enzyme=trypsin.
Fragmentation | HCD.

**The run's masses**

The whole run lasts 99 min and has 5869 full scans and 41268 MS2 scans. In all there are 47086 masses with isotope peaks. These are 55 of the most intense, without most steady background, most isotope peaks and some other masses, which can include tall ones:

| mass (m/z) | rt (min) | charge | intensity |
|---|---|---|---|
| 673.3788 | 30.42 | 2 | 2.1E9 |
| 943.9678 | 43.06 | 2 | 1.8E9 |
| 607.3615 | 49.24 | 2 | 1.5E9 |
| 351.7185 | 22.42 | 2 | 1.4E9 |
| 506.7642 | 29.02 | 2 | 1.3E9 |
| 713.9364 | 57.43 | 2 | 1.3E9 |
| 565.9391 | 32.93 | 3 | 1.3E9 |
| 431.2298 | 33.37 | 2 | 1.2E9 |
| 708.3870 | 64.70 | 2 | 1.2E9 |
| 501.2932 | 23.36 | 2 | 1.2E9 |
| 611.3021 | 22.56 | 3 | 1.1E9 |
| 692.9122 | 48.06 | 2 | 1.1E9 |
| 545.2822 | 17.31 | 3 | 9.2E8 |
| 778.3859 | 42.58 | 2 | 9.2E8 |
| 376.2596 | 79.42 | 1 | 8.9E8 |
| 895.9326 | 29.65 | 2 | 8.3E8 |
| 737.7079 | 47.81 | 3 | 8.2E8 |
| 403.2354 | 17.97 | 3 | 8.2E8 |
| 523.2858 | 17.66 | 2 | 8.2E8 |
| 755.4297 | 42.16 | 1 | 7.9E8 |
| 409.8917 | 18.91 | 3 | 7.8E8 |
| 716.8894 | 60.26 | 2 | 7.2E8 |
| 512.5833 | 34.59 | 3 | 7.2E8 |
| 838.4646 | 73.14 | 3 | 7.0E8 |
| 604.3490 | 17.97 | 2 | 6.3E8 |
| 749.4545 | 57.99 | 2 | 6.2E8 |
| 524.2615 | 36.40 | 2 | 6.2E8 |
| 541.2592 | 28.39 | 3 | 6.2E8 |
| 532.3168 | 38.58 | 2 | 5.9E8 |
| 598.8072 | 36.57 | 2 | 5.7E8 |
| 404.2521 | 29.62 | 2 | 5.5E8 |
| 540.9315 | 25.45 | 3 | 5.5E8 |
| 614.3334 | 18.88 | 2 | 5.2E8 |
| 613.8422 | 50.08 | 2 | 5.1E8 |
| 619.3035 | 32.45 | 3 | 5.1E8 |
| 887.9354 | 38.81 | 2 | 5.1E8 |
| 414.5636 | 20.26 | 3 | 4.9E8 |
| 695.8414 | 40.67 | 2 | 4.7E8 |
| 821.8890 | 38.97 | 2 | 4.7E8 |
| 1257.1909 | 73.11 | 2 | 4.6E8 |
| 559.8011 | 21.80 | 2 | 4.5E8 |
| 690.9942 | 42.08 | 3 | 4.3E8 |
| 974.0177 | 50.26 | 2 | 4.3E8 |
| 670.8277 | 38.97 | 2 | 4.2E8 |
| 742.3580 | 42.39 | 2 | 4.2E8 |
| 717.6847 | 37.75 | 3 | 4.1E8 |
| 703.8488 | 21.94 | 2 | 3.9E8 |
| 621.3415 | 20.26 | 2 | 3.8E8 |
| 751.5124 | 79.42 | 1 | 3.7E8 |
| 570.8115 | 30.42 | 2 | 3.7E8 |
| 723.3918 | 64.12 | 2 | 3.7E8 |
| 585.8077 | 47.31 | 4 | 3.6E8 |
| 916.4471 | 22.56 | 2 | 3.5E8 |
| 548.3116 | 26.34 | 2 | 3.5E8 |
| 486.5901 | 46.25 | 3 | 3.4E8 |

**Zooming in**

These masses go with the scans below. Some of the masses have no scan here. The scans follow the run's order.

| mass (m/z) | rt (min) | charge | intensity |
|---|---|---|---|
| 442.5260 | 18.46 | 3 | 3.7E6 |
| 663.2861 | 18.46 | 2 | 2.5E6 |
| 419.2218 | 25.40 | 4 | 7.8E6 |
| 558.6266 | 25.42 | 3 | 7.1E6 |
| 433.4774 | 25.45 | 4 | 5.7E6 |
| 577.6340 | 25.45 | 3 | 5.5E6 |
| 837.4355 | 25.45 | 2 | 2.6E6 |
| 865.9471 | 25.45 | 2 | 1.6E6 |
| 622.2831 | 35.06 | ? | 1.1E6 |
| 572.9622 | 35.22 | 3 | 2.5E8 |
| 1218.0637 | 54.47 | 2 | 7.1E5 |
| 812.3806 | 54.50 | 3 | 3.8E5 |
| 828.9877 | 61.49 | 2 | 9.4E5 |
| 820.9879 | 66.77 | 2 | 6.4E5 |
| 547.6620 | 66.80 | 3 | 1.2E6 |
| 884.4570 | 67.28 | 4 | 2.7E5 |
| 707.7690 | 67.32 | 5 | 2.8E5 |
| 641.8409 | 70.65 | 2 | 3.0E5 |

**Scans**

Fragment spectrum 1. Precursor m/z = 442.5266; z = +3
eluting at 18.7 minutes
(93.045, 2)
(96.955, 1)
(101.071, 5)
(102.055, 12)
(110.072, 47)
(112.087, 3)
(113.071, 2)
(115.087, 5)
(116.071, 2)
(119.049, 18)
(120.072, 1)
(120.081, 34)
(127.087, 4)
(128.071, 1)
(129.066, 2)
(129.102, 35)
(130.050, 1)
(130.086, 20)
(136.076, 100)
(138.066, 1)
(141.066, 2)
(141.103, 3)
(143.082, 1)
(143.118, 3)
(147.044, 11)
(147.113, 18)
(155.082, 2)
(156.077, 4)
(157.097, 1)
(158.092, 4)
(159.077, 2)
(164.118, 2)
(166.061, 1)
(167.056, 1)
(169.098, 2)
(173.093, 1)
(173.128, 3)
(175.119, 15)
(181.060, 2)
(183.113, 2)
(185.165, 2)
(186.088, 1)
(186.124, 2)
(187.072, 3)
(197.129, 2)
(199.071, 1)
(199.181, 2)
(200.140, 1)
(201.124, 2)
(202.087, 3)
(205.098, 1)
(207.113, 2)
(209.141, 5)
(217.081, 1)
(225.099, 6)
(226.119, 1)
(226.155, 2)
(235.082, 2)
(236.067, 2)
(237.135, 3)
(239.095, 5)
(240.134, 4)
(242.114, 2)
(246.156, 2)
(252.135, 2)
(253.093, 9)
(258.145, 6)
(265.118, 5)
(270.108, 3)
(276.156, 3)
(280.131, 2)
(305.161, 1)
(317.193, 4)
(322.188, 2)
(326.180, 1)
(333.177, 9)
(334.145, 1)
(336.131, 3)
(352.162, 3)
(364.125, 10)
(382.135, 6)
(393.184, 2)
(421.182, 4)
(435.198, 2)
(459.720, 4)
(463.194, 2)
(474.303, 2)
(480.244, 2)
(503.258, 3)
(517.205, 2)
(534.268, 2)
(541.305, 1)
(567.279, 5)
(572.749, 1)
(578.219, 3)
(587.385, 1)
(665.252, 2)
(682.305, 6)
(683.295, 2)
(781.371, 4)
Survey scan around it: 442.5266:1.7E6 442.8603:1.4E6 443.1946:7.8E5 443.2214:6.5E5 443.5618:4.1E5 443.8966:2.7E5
Best match: YEDHVDSFGEK (0.99)
Assigned peaks: 136.076: imm Y, 110.072: imm H, 129.102: y1-H2O, 120.081: imm F, 130.086: y1-NH3, 147.113: y1, 102.055: imm E, 364.125: internal EDH-H2O, 333.177: y3, 253.093: internal DH, 682.305: y6, 382.135: internal EDH, 225.099: internal DH-CO, 258.145: y2-H2O, 209.141: internal HV-CO, 265.118: a2, 567.279: y5, 781.371: y7, 459.720: y8 2+, 237.135: internal HV, 352.162: internal DHV, 276.156: y2, 187.072: internal GE, 480.244: y4, 159.077: internal GE-CO, 572.749: y10-H2O 2+, 205.098: internal FG

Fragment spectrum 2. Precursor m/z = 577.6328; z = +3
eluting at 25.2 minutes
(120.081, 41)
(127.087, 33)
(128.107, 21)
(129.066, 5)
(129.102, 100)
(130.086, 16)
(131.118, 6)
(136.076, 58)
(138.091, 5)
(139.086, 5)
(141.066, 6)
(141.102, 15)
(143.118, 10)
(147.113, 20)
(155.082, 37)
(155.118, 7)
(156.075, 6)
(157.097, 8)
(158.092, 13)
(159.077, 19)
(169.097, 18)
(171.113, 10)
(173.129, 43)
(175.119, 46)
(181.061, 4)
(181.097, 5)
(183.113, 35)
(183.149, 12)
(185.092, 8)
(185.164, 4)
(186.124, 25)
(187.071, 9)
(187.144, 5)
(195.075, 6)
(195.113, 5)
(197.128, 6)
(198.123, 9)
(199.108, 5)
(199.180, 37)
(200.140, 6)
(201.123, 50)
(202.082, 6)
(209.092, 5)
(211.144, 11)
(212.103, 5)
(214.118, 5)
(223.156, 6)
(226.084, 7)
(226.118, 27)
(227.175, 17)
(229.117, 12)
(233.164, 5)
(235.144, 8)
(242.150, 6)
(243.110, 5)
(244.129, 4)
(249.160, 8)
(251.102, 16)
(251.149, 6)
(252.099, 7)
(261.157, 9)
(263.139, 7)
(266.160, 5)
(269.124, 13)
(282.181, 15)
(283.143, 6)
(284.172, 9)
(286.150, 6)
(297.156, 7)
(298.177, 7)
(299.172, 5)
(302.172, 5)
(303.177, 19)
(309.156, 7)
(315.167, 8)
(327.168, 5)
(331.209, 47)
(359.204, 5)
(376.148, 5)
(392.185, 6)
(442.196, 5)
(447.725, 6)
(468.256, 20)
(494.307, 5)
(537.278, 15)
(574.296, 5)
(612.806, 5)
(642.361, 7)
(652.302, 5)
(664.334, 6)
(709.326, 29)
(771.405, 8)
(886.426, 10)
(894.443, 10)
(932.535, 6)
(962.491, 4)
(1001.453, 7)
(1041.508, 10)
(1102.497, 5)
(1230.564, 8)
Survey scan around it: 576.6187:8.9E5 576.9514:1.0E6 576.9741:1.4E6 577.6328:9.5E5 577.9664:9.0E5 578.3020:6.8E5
Best match: GKEVYLFK[Carbamidomethyl]GDQYAR (0.75)
Assigned peaks: 136.076: imm Y, 175.119: y1, 120.081: imm F, 709.326: y6, 186.124: b2, 169.097: b2-NH3, 537.278: y4, 158.092: y1-NH3, 1041.508: y8, 894.443: y7, 315.167: b3, 297.156: b3-H2O, 447.725: y7 2+, 392.185: internal EVY, 199.108: b4-NH3 2+, 652.302: y5

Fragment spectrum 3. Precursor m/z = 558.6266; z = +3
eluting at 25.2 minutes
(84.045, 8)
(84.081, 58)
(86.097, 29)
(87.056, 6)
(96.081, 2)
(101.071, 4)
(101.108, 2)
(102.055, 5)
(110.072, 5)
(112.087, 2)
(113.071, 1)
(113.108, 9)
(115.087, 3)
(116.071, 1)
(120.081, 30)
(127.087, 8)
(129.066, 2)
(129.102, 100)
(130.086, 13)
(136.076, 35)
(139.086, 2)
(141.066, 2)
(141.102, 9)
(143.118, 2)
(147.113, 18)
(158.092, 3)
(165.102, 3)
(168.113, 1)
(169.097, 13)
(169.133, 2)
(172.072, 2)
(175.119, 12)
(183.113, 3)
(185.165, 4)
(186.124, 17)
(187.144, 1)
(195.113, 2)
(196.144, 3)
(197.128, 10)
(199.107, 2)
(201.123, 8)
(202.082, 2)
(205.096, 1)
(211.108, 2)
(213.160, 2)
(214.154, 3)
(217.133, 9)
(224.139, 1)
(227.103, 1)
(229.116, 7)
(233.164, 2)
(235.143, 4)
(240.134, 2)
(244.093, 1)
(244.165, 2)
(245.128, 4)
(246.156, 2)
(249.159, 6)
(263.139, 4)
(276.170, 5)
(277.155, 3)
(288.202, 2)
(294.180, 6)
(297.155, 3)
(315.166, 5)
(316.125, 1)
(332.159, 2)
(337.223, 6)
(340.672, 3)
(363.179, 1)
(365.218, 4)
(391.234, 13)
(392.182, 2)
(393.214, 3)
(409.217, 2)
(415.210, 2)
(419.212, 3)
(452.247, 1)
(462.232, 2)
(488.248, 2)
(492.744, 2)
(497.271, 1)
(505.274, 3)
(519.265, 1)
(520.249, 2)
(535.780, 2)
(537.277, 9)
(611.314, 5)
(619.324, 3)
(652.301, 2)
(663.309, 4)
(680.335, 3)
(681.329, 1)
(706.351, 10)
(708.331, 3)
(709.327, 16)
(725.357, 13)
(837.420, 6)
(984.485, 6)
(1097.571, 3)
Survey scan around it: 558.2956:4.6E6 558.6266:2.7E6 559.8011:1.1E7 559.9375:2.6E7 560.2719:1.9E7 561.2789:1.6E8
Best match: GKEVYLFKGDQYAR (0.99)
Assigned peaks: 84.081: imm K-NH3, 136.076: imm Y, 120.081: imm F, 86.097: imm L/I, 186.124: b2, 709.327: y6, 169.097: b2-NH3, 175.119: y1, 706.351: b12-NH3 2+, 537.277: y4, 84.045: imm E-H2O, 984.485: y8, 837.420: y7, 102.055: imm E, 315.166: b3, 101.071: imm Q, 297.155: b3-H2O, 419.212: y7 2+, 158.092: y1-NH3, 1097.571: y9, 392.182: internal EVY, 246.156: y2, 101.108: imm K, 199.107: b4-NH3 2+, 112.087: imm R-NH3, 520.249: y4-NH3, 492.744: y8 2+, 409.217: y3, 652.301: y5, 519.265: y4-H2O, 168.113: b2-H2O

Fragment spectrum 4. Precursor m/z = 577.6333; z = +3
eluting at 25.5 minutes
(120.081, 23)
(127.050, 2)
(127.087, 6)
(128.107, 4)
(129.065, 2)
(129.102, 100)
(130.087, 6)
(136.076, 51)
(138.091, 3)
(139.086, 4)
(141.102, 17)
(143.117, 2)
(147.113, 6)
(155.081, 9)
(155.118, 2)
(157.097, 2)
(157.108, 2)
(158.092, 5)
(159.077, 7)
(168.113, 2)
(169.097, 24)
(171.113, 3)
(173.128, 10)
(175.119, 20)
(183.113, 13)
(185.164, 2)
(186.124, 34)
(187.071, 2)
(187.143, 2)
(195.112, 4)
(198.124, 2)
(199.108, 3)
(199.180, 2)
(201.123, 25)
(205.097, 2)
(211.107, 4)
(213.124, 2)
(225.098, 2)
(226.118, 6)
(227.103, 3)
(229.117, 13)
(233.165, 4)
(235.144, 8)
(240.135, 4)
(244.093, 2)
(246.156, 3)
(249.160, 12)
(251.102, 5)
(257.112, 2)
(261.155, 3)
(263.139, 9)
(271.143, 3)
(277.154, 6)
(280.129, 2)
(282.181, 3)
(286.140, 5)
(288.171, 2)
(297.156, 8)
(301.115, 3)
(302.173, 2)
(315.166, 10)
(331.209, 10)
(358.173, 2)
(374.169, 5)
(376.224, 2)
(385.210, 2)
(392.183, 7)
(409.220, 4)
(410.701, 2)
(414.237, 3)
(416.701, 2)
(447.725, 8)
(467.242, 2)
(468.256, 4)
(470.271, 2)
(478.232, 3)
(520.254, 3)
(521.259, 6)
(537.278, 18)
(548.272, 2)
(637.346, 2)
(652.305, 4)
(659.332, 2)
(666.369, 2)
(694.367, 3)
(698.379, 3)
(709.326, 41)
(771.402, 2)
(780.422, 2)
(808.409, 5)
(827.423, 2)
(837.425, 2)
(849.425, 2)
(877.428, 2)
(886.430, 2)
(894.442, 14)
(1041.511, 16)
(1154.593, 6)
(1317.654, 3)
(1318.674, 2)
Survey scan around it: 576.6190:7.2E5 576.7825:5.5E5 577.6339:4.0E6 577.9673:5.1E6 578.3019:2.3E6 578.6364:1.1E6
Relative to scan 3, this peptide measures about 57.02 Da heavier. Recurring here: that scan's b2, b3, y1, y2, y3, y4, y5 and y6. Moved by the same mass, divided by the ion's charge: that scan's y7 to 894.442, y7 2+ to 447.725, y8 to 1041.511, y8 2+ to 521.259, y9 to 1154.593.
Best match: GKEVYLFK[Carbamidomethyl]GDQYAR (0.90)
Assigned peaks: 136.076: imm Y, 709.326: y6, 186.124: b2, 201.123: internal EV-CO, 169.097: b2-NH3, 120.081: imm F, 175.119: y1, 537.278: y4, 1041.511: y8, 894.442: y7, 229.117: internal EV, 249.160: internal YL-CO, 315.166: b3, 263.139: internal VY, 235.144: internal VY-CO, 447.725: y7 2+, 297.156: b3-H2O, 392.183: internal EVY, 1154.593: y9, 521.259: y8 2+, 277.154: internal YL, 158.092: y1-NH3, 374.169: internal EVY-H2O, 652.305: y5, 409.220: y3, 211.107: internal EV-H2O, 520.254: y4-NH3, 199.108: b4-NH3 2+, 246.156: y2, 301.115: internal GDQ, 414.237: b4, 1317.654: y10, 244.093: internal DQ, 168.113: b2-H2O, 376.224: internal VYL, 659.332: y10 2+, 358.173: internal K[Carbamidomethyl]GD, 157.108: y1-H2O

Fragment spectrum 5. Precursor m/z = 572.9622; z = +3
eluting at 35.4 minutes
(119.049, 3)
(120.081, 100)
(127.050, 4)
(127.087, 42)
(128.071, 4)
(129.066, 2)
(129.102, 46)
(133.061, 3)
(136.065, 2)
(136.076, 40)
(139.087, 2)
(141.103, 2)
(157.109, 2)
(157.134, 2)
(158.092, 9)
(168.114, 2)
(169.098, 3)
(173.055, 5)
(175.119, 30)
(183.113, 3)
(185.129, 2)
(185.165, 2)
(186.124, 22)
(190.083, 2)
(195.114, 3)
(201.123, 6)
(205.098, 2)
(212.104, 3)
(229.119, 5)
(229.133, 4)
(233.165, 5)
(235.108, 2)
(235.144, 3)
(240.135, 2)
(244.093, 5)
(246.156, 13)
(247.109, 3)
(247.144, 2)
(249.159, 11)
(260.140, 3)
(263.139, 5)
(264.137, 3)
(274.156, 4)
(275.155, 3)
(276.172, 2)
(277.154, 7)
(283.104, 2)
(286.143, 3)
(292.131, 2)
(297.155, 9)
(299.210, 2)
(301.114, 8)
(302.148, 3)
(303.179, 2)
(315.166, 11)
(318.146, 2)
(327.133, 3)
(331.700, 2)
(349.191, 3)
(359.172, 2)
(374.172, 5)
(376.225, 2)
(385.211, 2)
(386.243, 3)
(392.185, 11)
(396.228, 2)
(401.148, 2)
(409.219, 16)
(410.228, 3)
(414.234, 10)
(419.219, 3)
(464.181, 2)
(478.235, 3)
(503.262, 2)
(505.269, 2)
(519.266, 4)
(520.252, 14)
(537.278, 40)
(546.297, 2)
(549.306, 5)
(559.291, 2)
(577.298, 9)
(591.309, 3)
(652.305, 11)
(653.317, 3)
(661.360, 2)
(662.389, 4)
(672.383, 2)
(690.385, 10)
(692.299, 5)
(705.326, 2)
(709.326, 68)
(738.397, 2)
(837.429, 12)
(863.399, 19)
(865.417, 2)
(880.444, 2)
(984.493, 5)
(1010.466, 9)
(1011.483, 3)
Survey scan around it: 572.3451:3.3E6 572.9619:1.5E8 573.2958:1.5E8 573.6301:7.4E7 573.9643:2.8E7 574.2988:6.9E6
Best match: unidentified

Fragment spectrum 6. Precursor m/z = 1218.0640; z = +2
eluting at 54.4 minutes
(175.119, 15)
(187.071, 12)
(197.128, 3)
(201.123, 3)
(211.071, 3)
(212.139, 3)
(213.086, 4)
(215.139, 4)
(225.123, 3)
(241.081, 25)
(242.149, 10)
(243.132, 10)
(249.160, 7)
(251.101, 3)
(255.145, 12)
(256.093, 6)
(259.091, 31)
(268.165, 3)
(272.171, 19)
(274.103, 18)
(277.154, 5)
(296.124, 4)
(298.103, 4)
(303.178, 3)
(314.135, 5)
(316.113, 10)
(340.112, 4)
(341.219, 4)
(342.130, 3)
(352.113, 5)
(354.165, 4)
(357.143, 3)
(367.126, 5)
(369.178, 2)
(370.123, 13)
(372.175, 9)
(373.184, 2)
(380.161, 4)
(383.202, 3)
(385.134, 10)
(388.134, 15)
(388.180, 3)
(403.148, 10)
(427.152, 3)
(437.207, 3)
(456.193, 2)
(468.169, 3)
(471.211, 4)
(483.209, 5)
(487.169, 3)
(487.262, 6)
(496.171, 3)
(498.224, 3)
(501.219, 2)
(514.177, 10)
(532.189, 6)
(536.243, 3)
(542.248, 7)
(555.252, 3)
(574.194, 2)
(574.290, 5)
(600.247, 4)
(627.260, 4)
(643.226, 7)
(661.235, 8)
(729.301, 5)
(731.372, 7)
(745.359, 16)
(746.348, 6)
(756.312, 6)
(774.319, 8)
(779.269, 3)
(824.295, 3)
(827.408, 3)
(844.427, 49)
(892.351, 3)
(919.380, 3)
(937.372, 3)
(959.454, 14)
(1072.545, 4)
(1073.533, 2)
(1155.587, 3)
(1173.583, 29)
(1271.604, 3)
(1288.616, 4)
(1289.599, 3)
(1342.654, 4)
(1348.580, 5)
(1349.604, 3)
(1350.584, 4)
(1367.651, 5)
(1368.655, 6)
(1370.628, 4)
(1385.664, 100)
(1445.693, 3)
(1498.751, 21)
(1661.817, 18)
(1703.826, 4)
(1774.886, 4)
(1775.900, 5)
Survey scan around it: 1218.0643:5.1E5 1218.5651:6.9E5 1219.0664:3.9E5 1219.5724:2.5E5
Best match: SGEEEELYLPDTIDVGNSSQPR (0.99)
Assigned peaks: 1385.664: y13, 844.427: y8, 259.091: internal EE, 1173.583: y11, 241.081: internal EE-H2O, 1498.751: y14, 272.171: y2, 274.103: b3, 1661.817: y15, 745.359: y7, 175.119: y1, 388.134: internal EEE, 959.454: y9, 370.123: internal EEE-H2O, 255.145: y2-NH3, 187.071: internal GE, 403.148: b4, 316.113: internal GEE, 514.177: b5-H2O, 385.134: b4-H2O, 243.132: internal EL, 372.175: internal EEL, 774.319: b7, 661.235: b6, 249.160: internal LY-CO, 643.226: b6-H2O, 542.248: internal PDTID, 532.189: b5, 1368.655: y13-NH3, 256.093: b3-H2O, 487.262: y4, 756.312: b7-H2O, 277.154: internal LY, 1367.651: y13-H2O, 574.290: y5, 314.135: internal PDT, 1775.900: y16 M+1, 213.086: internal PD, 298.103: internal GEE-H2O, 1288.616: y12, 296.124: internal PDT-H2O, 354.165: internal EEL-H2O, 1072.545: y10, 1774.886: y16, 215.139: internal TI, 1271.604: y12-NH3, 937.372: b8, 919.380: b8-H2O, 225.123: internal EL-H2O, 1155.587: y11-H2O, 383.202: y3-NH3, 197.128: internal TI-H2O, 827.408: y8-NH3, 501.219: internal EEEL

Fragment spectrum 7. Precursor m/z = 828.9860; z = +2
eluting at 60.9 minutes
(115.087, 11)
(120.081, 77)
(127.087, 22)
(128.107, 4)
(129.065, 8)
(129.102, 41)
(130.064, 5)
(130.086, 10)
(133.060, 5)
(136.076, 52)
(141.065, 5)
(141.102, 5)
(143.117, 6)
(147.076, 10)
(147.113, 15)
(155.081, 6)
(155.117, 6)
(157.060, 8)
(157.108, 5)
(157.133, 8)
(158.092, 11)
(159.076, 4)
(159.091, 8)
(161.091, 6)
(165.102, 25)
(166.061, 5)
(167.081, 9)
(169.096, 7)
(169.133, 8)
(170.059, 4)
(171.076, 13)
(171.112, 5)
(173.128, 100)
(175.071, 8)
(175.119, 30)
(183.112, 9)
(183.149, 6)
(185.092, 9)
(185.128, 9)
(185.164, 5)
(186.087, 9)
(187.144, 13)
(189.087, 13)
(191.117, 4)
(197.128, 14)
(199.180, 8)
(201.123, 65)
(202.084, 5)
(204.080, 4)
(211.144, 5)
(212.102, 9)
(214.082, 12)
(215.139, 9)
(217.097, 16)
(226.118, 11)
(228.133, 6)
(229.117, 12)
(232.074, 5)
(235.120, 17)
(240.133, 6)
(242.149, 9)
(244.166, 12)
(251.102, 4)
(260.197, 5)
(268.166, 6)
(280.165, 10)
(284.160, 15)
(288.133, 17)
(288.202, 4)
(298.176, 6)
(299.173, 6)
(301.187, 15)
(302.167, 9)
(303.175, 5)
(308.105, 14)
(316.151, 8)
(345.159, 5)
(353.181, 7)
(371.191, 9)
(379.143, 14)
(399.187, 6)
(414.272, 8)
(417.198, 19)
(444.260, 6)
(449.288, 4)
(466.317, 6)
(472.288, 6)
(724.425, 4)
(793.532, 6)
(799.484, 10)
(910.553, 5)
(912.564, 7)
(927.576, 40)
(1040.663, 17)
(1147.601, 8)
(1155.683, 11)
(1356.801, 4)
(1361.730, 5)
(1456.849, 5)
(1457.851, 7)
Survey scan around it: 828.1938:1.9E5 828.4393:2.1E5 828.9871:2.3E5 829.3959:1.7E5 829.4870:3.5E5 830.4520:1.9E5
Best match: TVTSLDLPVLRW[Oxidation]LK (0.65) or TVTSLDLP[Oxidation]VLRWLK (0.05)
Assigned peaks under the best match: 173.128: a2, 201.123: b2, 129.102: y1-H2O, 927.576: y7, 417.198: internal TSLD, 1040.663: y8, 284.160: b3-H2O, 147.113: y1, 1155.683: y9, 130.086: y1-NH3, 371.191: b4-H2O, 302.167: b3, 183.112: b2-H2O, 159.091: imm W, 316.151: internal SLD, 1457.851: y12 M+1, 444.260: y3-H2O, 1456.849: y12, 260.197: y2, 910.553: y7-NH3

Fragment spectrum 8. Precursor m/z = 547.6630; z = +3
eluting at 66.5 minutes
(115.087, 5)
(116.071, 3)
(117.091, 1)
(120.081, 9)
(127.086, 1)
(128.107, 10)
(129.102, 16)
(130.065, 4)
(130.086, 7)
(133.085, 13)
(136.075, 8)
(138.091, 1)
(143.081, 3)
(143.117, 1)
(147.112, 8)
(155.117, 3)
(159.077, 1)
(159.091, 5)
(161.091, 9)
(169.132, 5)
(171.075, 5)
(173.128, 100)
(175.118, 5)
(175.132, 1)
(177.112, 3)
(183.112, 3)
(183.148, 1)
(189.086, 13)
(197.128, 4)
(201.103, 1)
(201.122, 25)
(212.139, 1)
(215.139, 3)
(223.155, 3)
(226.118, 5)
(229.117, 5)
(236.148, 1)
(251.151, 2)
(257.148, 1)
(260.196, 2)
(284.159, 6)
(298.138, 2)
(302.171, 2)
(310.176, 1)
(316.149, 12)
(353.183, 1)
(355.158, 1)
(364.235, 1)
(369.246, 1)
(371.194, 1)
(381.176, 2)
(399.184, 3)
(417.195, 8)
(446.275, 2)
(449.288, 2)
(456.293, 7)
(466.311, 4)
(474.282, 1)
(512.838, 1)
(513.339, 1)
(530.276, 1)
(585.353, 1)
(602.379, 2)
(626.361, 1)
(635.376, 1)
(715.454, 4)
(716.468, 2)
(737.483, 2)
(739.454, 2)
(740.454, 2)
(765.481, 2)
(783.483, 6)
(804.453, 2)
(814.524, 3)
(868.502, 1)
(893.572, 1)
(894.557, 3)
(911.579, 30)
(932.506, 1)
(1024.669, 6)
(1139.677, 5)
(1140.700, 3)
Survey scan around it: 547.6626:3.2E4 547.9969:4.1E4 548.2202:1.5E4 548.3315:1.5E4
Best match: TVTSLDLPVLRWLK (0.99)
Assigned peaks: 173.128: a2, 911.579: y7, 201.122: b2, 129.102: y1-H2O, 189.086: internal TS, 316.149: internal SLD, 161.091: internal TS-CO, 417.195: internal TSLD, 147.112: y1, 130.086: y1-NH3, 456.293: y7 2+, 284.159: b3-H2O, 1024.669: y8, 229.117: internal LD, 171.075: internal TS-H2O, 169.132: internal PV-CO, 159.091: imm W, 1139.677: y9, 197.128: internal PV, 466.311: internal PVLR, 715.454: y5, 894.557: y7-NH3, 183.112: b2-H2O, 814.524: y6, 260.196: y2, 602.379: y4, 302.171: b3, 298.138: internal SLD-H2O, 446.275: y3, 513.339: y8 2+ M+1, 512.838: y8 2+, 585.353: y4-NH3, 371.194: b4-H2O

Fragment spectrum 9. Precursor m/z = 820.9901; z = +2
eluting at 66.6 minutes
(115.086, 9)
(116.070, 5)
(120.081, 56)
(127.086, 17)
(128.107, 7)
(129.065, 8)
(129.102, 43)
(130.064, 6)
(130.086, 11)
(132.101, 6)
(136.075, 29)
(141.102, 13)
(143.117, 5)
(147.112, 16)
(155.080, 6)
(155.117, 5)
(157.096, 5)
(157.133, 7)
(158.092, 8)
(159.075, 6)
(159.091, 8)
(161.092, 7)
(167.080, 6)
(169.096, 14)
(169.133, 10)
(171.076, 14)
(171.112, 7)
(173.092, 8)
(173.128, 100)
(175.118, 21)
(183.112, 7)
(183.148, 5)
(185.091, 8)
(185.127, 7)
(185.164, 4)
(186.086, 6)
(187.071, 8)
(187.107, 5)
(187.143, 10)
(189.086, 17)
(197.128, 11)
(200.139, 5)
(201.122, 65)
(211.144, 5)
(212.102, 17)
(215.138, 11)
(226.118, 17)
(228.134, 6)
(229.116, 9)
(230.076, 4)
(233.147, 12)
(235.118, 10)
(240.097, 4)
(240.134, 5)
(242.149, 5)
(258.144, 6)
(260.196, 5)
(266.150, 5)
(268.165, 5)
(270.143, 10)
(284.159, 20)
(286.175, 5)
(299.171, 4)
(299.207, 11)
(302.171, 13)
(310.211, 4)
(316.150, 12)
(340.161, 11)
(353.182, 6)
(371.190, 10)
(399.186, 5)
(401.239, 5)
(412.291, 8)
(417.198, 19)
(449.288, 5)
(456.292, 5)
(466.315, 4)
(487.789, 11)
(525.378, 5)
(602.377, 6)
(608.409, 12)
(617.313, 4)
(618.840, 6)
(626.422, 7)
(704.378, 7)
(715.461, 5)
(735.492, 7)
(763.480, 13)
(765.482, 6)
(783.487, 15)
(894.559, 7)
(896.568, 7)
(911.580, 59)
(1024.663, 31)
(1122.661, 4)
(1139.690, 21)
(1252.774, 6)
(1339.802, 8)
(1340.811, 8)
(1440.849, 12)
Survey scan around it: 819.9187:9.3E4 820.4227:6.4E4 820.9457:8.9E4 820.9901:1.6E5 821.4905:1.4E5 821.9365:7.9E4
Same neutral mass as scan 8, at another charge and at about the same time. The peaks in common include that scan's y1, y2, y4, y5, y7, y7 2+, y8 and y9.
Best match: TVTSLDLPVLRWLK (0.99)
Assigned peaks: 173.128: a2, 201.122: b2, 911.580: y7, 129.102: y1-H2O, 1024.663: y8, 1139.690: y9, 284.159: b3-H2O, 417.198: internal TSLD, 147.112: y1, 302.171: b3, 1440.849: y12, 316.150: internal SLD, 130.086: y1-NH3, 371.190: b4-H2O, 159.091: imm W, 1340.811: y11 M+1, 1339.802: y11, 894.559: y7-NH3, 183.112: b2-H2O, 602.377: y4, 1252.774: y10, 401.239: internal VTSL, 715.461: y5, 456.292: y7 2+, 260.196: y2, 1122.661: y9-NH3, 310.211: internal LPV, 617.313: b6, 466.315: internal PVLR

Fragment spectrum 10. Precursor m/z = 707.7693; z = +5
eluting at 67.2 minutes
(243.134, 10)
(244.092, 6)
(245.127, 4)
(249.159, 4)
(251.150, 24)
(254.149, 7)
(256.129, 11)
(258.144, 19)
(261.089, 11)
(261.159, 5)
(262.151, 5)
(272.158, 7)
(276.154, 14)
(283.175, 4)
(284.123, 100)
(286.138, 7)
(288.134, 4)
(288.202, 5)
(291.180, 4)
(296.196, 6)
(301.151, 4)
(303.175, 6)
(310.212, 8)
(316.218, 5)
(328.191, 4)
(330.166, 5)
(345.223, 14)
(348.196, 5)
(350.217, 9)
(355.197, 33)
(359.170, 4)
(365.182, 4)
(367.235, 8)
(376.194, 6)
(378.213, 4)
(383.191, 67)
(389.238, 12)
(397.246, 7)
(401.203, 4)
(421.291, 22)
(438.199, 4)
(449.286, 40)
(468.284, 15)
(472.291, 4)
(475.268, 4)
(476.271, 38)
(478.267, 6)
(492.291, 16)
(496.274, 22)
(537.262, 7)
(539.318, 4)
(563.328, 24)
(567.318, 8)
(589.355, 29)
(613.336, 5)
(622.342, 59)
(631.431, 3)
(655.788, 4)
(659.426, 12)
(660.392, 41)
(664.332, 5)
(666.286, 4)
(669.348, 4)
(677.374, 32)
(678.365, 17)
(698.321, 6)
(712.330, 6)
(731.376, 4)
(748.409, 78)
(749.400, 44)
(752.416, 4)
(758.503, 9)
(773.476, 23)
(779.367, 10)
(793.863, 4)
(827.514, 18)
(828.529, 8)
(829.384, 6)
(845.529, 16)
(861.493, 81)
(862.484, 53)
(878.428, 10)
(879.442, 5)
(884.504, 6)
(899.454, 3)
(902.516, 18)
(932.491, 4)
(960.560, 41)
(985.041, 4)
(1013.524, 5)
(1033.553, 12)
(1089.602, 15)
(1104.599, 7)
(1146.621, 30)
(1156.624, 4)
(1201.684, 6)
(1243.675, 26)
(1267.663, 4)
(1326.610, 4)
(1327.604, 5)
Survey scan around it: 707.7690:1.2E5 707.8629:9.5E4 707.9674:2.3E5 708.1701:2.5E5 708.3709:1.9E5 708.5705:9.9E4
Best match: VVLHPIVSPPSEFDHEKGDALYAMELALSLEK (0.90)
Assigned peaks: 660.392: y6, 449.286: b4, 476.271: y4, 589.355: y5, 773.476: y7, 421.291: a4, 258.144: y2-H2O, 902.516: y8, 827.514: b8-H2O, 845.529: b8, 276.154: y2, 389.238: y3, 659.426: b6, 1033.553: y9, 878.428: b24 3+, 758.503: b7, 350.217: internal VLH, 310.212: internal PIV, 1104.599: y10, 272.158: internal ALS, 397.246: internal PIVS, 254.149: internal ALS-H2O, 884.504: y8-H2O, 244.092: internal GDA, 330.166: internal SLE, 1267.663: y11, 301.151: internal KGD, 631.431: a6

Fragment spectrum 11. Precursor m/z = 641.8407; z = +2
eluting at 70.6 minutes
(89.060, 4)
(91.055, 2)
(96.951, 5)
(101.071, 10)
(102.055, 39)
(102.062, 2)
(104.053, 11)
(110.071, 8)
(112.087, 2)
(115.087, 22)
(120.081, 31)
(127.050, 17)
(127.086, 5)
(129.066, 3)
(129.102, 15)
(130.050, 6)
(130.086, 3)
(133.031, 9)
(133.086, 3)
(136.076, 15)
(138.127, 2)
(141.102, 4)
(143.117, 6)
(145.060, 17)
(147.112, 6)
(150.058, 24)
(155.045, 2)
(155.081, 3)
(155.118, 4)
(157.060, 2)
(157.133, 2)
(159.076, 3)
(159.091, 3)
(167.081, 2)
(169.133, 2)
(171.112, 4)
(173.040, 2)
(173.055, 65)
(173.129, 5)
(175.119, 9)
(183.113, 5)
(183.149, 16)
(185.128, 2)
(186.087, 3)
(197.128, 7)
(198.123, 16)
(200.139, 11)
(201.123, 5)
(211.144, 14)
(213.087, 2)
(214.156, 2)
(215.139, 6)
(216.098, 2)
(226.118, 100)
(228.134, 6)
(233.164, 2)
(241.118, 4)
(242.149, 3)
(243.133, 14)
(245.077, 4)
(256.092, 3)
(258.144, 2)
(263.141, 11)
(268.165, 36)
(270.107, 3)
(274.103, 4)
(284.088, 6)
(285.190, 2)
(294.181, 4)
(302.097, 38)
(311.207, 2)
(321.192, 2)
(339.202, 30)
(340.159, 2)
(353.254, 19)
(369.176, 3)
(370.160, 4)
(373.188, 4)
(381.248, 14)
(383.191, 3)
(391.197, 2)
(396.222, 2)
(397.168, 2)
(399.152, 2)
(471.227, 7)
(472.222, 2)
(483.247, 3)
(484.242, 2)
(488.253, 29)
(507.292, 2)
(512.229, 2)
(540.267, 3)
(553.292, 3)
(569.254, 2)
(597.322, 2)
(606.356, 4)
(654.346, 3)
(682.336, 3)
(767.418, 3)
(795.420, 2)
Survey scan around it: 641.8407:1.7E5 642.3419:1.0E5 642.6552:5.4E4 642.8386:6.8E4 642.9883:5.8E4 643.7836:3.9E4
Best match: GDELPLGIPQLM (0.99)
Assigned peaks: 173.055: b2, 102.055: imm E, 302.097: b3, 268.165: internal PLG, 339.202: internal IPQ, 488.253: y4, 150.058: y1, 145.060: a2, 381.248: internal LPLG, 263.141: y2, 104.053: imm M, 101.071: imm Q, 471.227: y4-NH3, 284.088: b3-H2O, 373.188: y3-H2O, 274.103: a3, 606.356: internal PLGIPQ, 682.336: b7, 654.346: a7, 155.045: b2-H2O, 391.197: y3, 397.168: b4-H2O, 396.222: internal GIPQ, 512.229: b5, 795.420: b8

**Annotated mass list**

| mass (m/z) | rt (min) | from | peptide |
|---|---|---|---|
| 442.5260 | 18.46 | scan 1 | YEDHVDSFGEK |
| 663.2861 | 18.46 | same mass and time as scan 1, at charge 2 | YEDHVDSFGEK |
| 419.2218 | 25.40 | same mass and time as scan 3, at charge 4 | GKEVYLFKGDQYAR |
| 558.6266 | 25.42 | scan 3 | GKEVYLFKGDQYAR |
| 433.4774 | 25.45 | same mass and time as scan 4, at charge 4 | GKEVYLFK[Carbamidomethyl]GDQYAR |
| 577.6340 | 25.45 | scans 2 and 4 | GKEVYLFK[Carbamidomethyl]GDQYAR |
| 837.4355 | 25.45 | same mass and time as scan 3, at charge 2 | GKEVYLFKGDQYAR |
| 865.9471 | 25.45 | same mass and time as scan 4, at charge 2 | GKEVYLFK[Carbamidomethyl]GDQYAR |
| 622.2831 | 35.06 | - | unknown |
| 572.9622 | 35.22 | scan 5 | unknown |
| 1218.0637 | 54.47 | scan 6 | SGEEEELYLPDTIDVGNSSQPR |
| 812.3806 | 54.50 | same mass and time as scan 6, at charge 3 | SGEEEELYLPDTIDVGNSSQPR |
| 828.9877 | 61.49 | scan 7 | TVTSLDLPVLRW[Oxidation]LK (uncertain) |
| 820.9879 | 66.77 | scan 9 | TVTSLDLPVLRWLK |
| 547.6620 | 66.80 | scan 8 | TVTSLDLPVLRWLK |
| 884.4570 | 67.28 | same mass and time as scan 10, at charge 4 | VVLHPIVSPPSEFDHEKGDALYAMELALSLEK |
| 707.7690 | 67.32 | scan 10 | VVLHPIVSPPSEFDHEKGDALYAMELALSLEK |
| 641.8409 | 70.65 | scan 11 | GDELPLGIPQLM |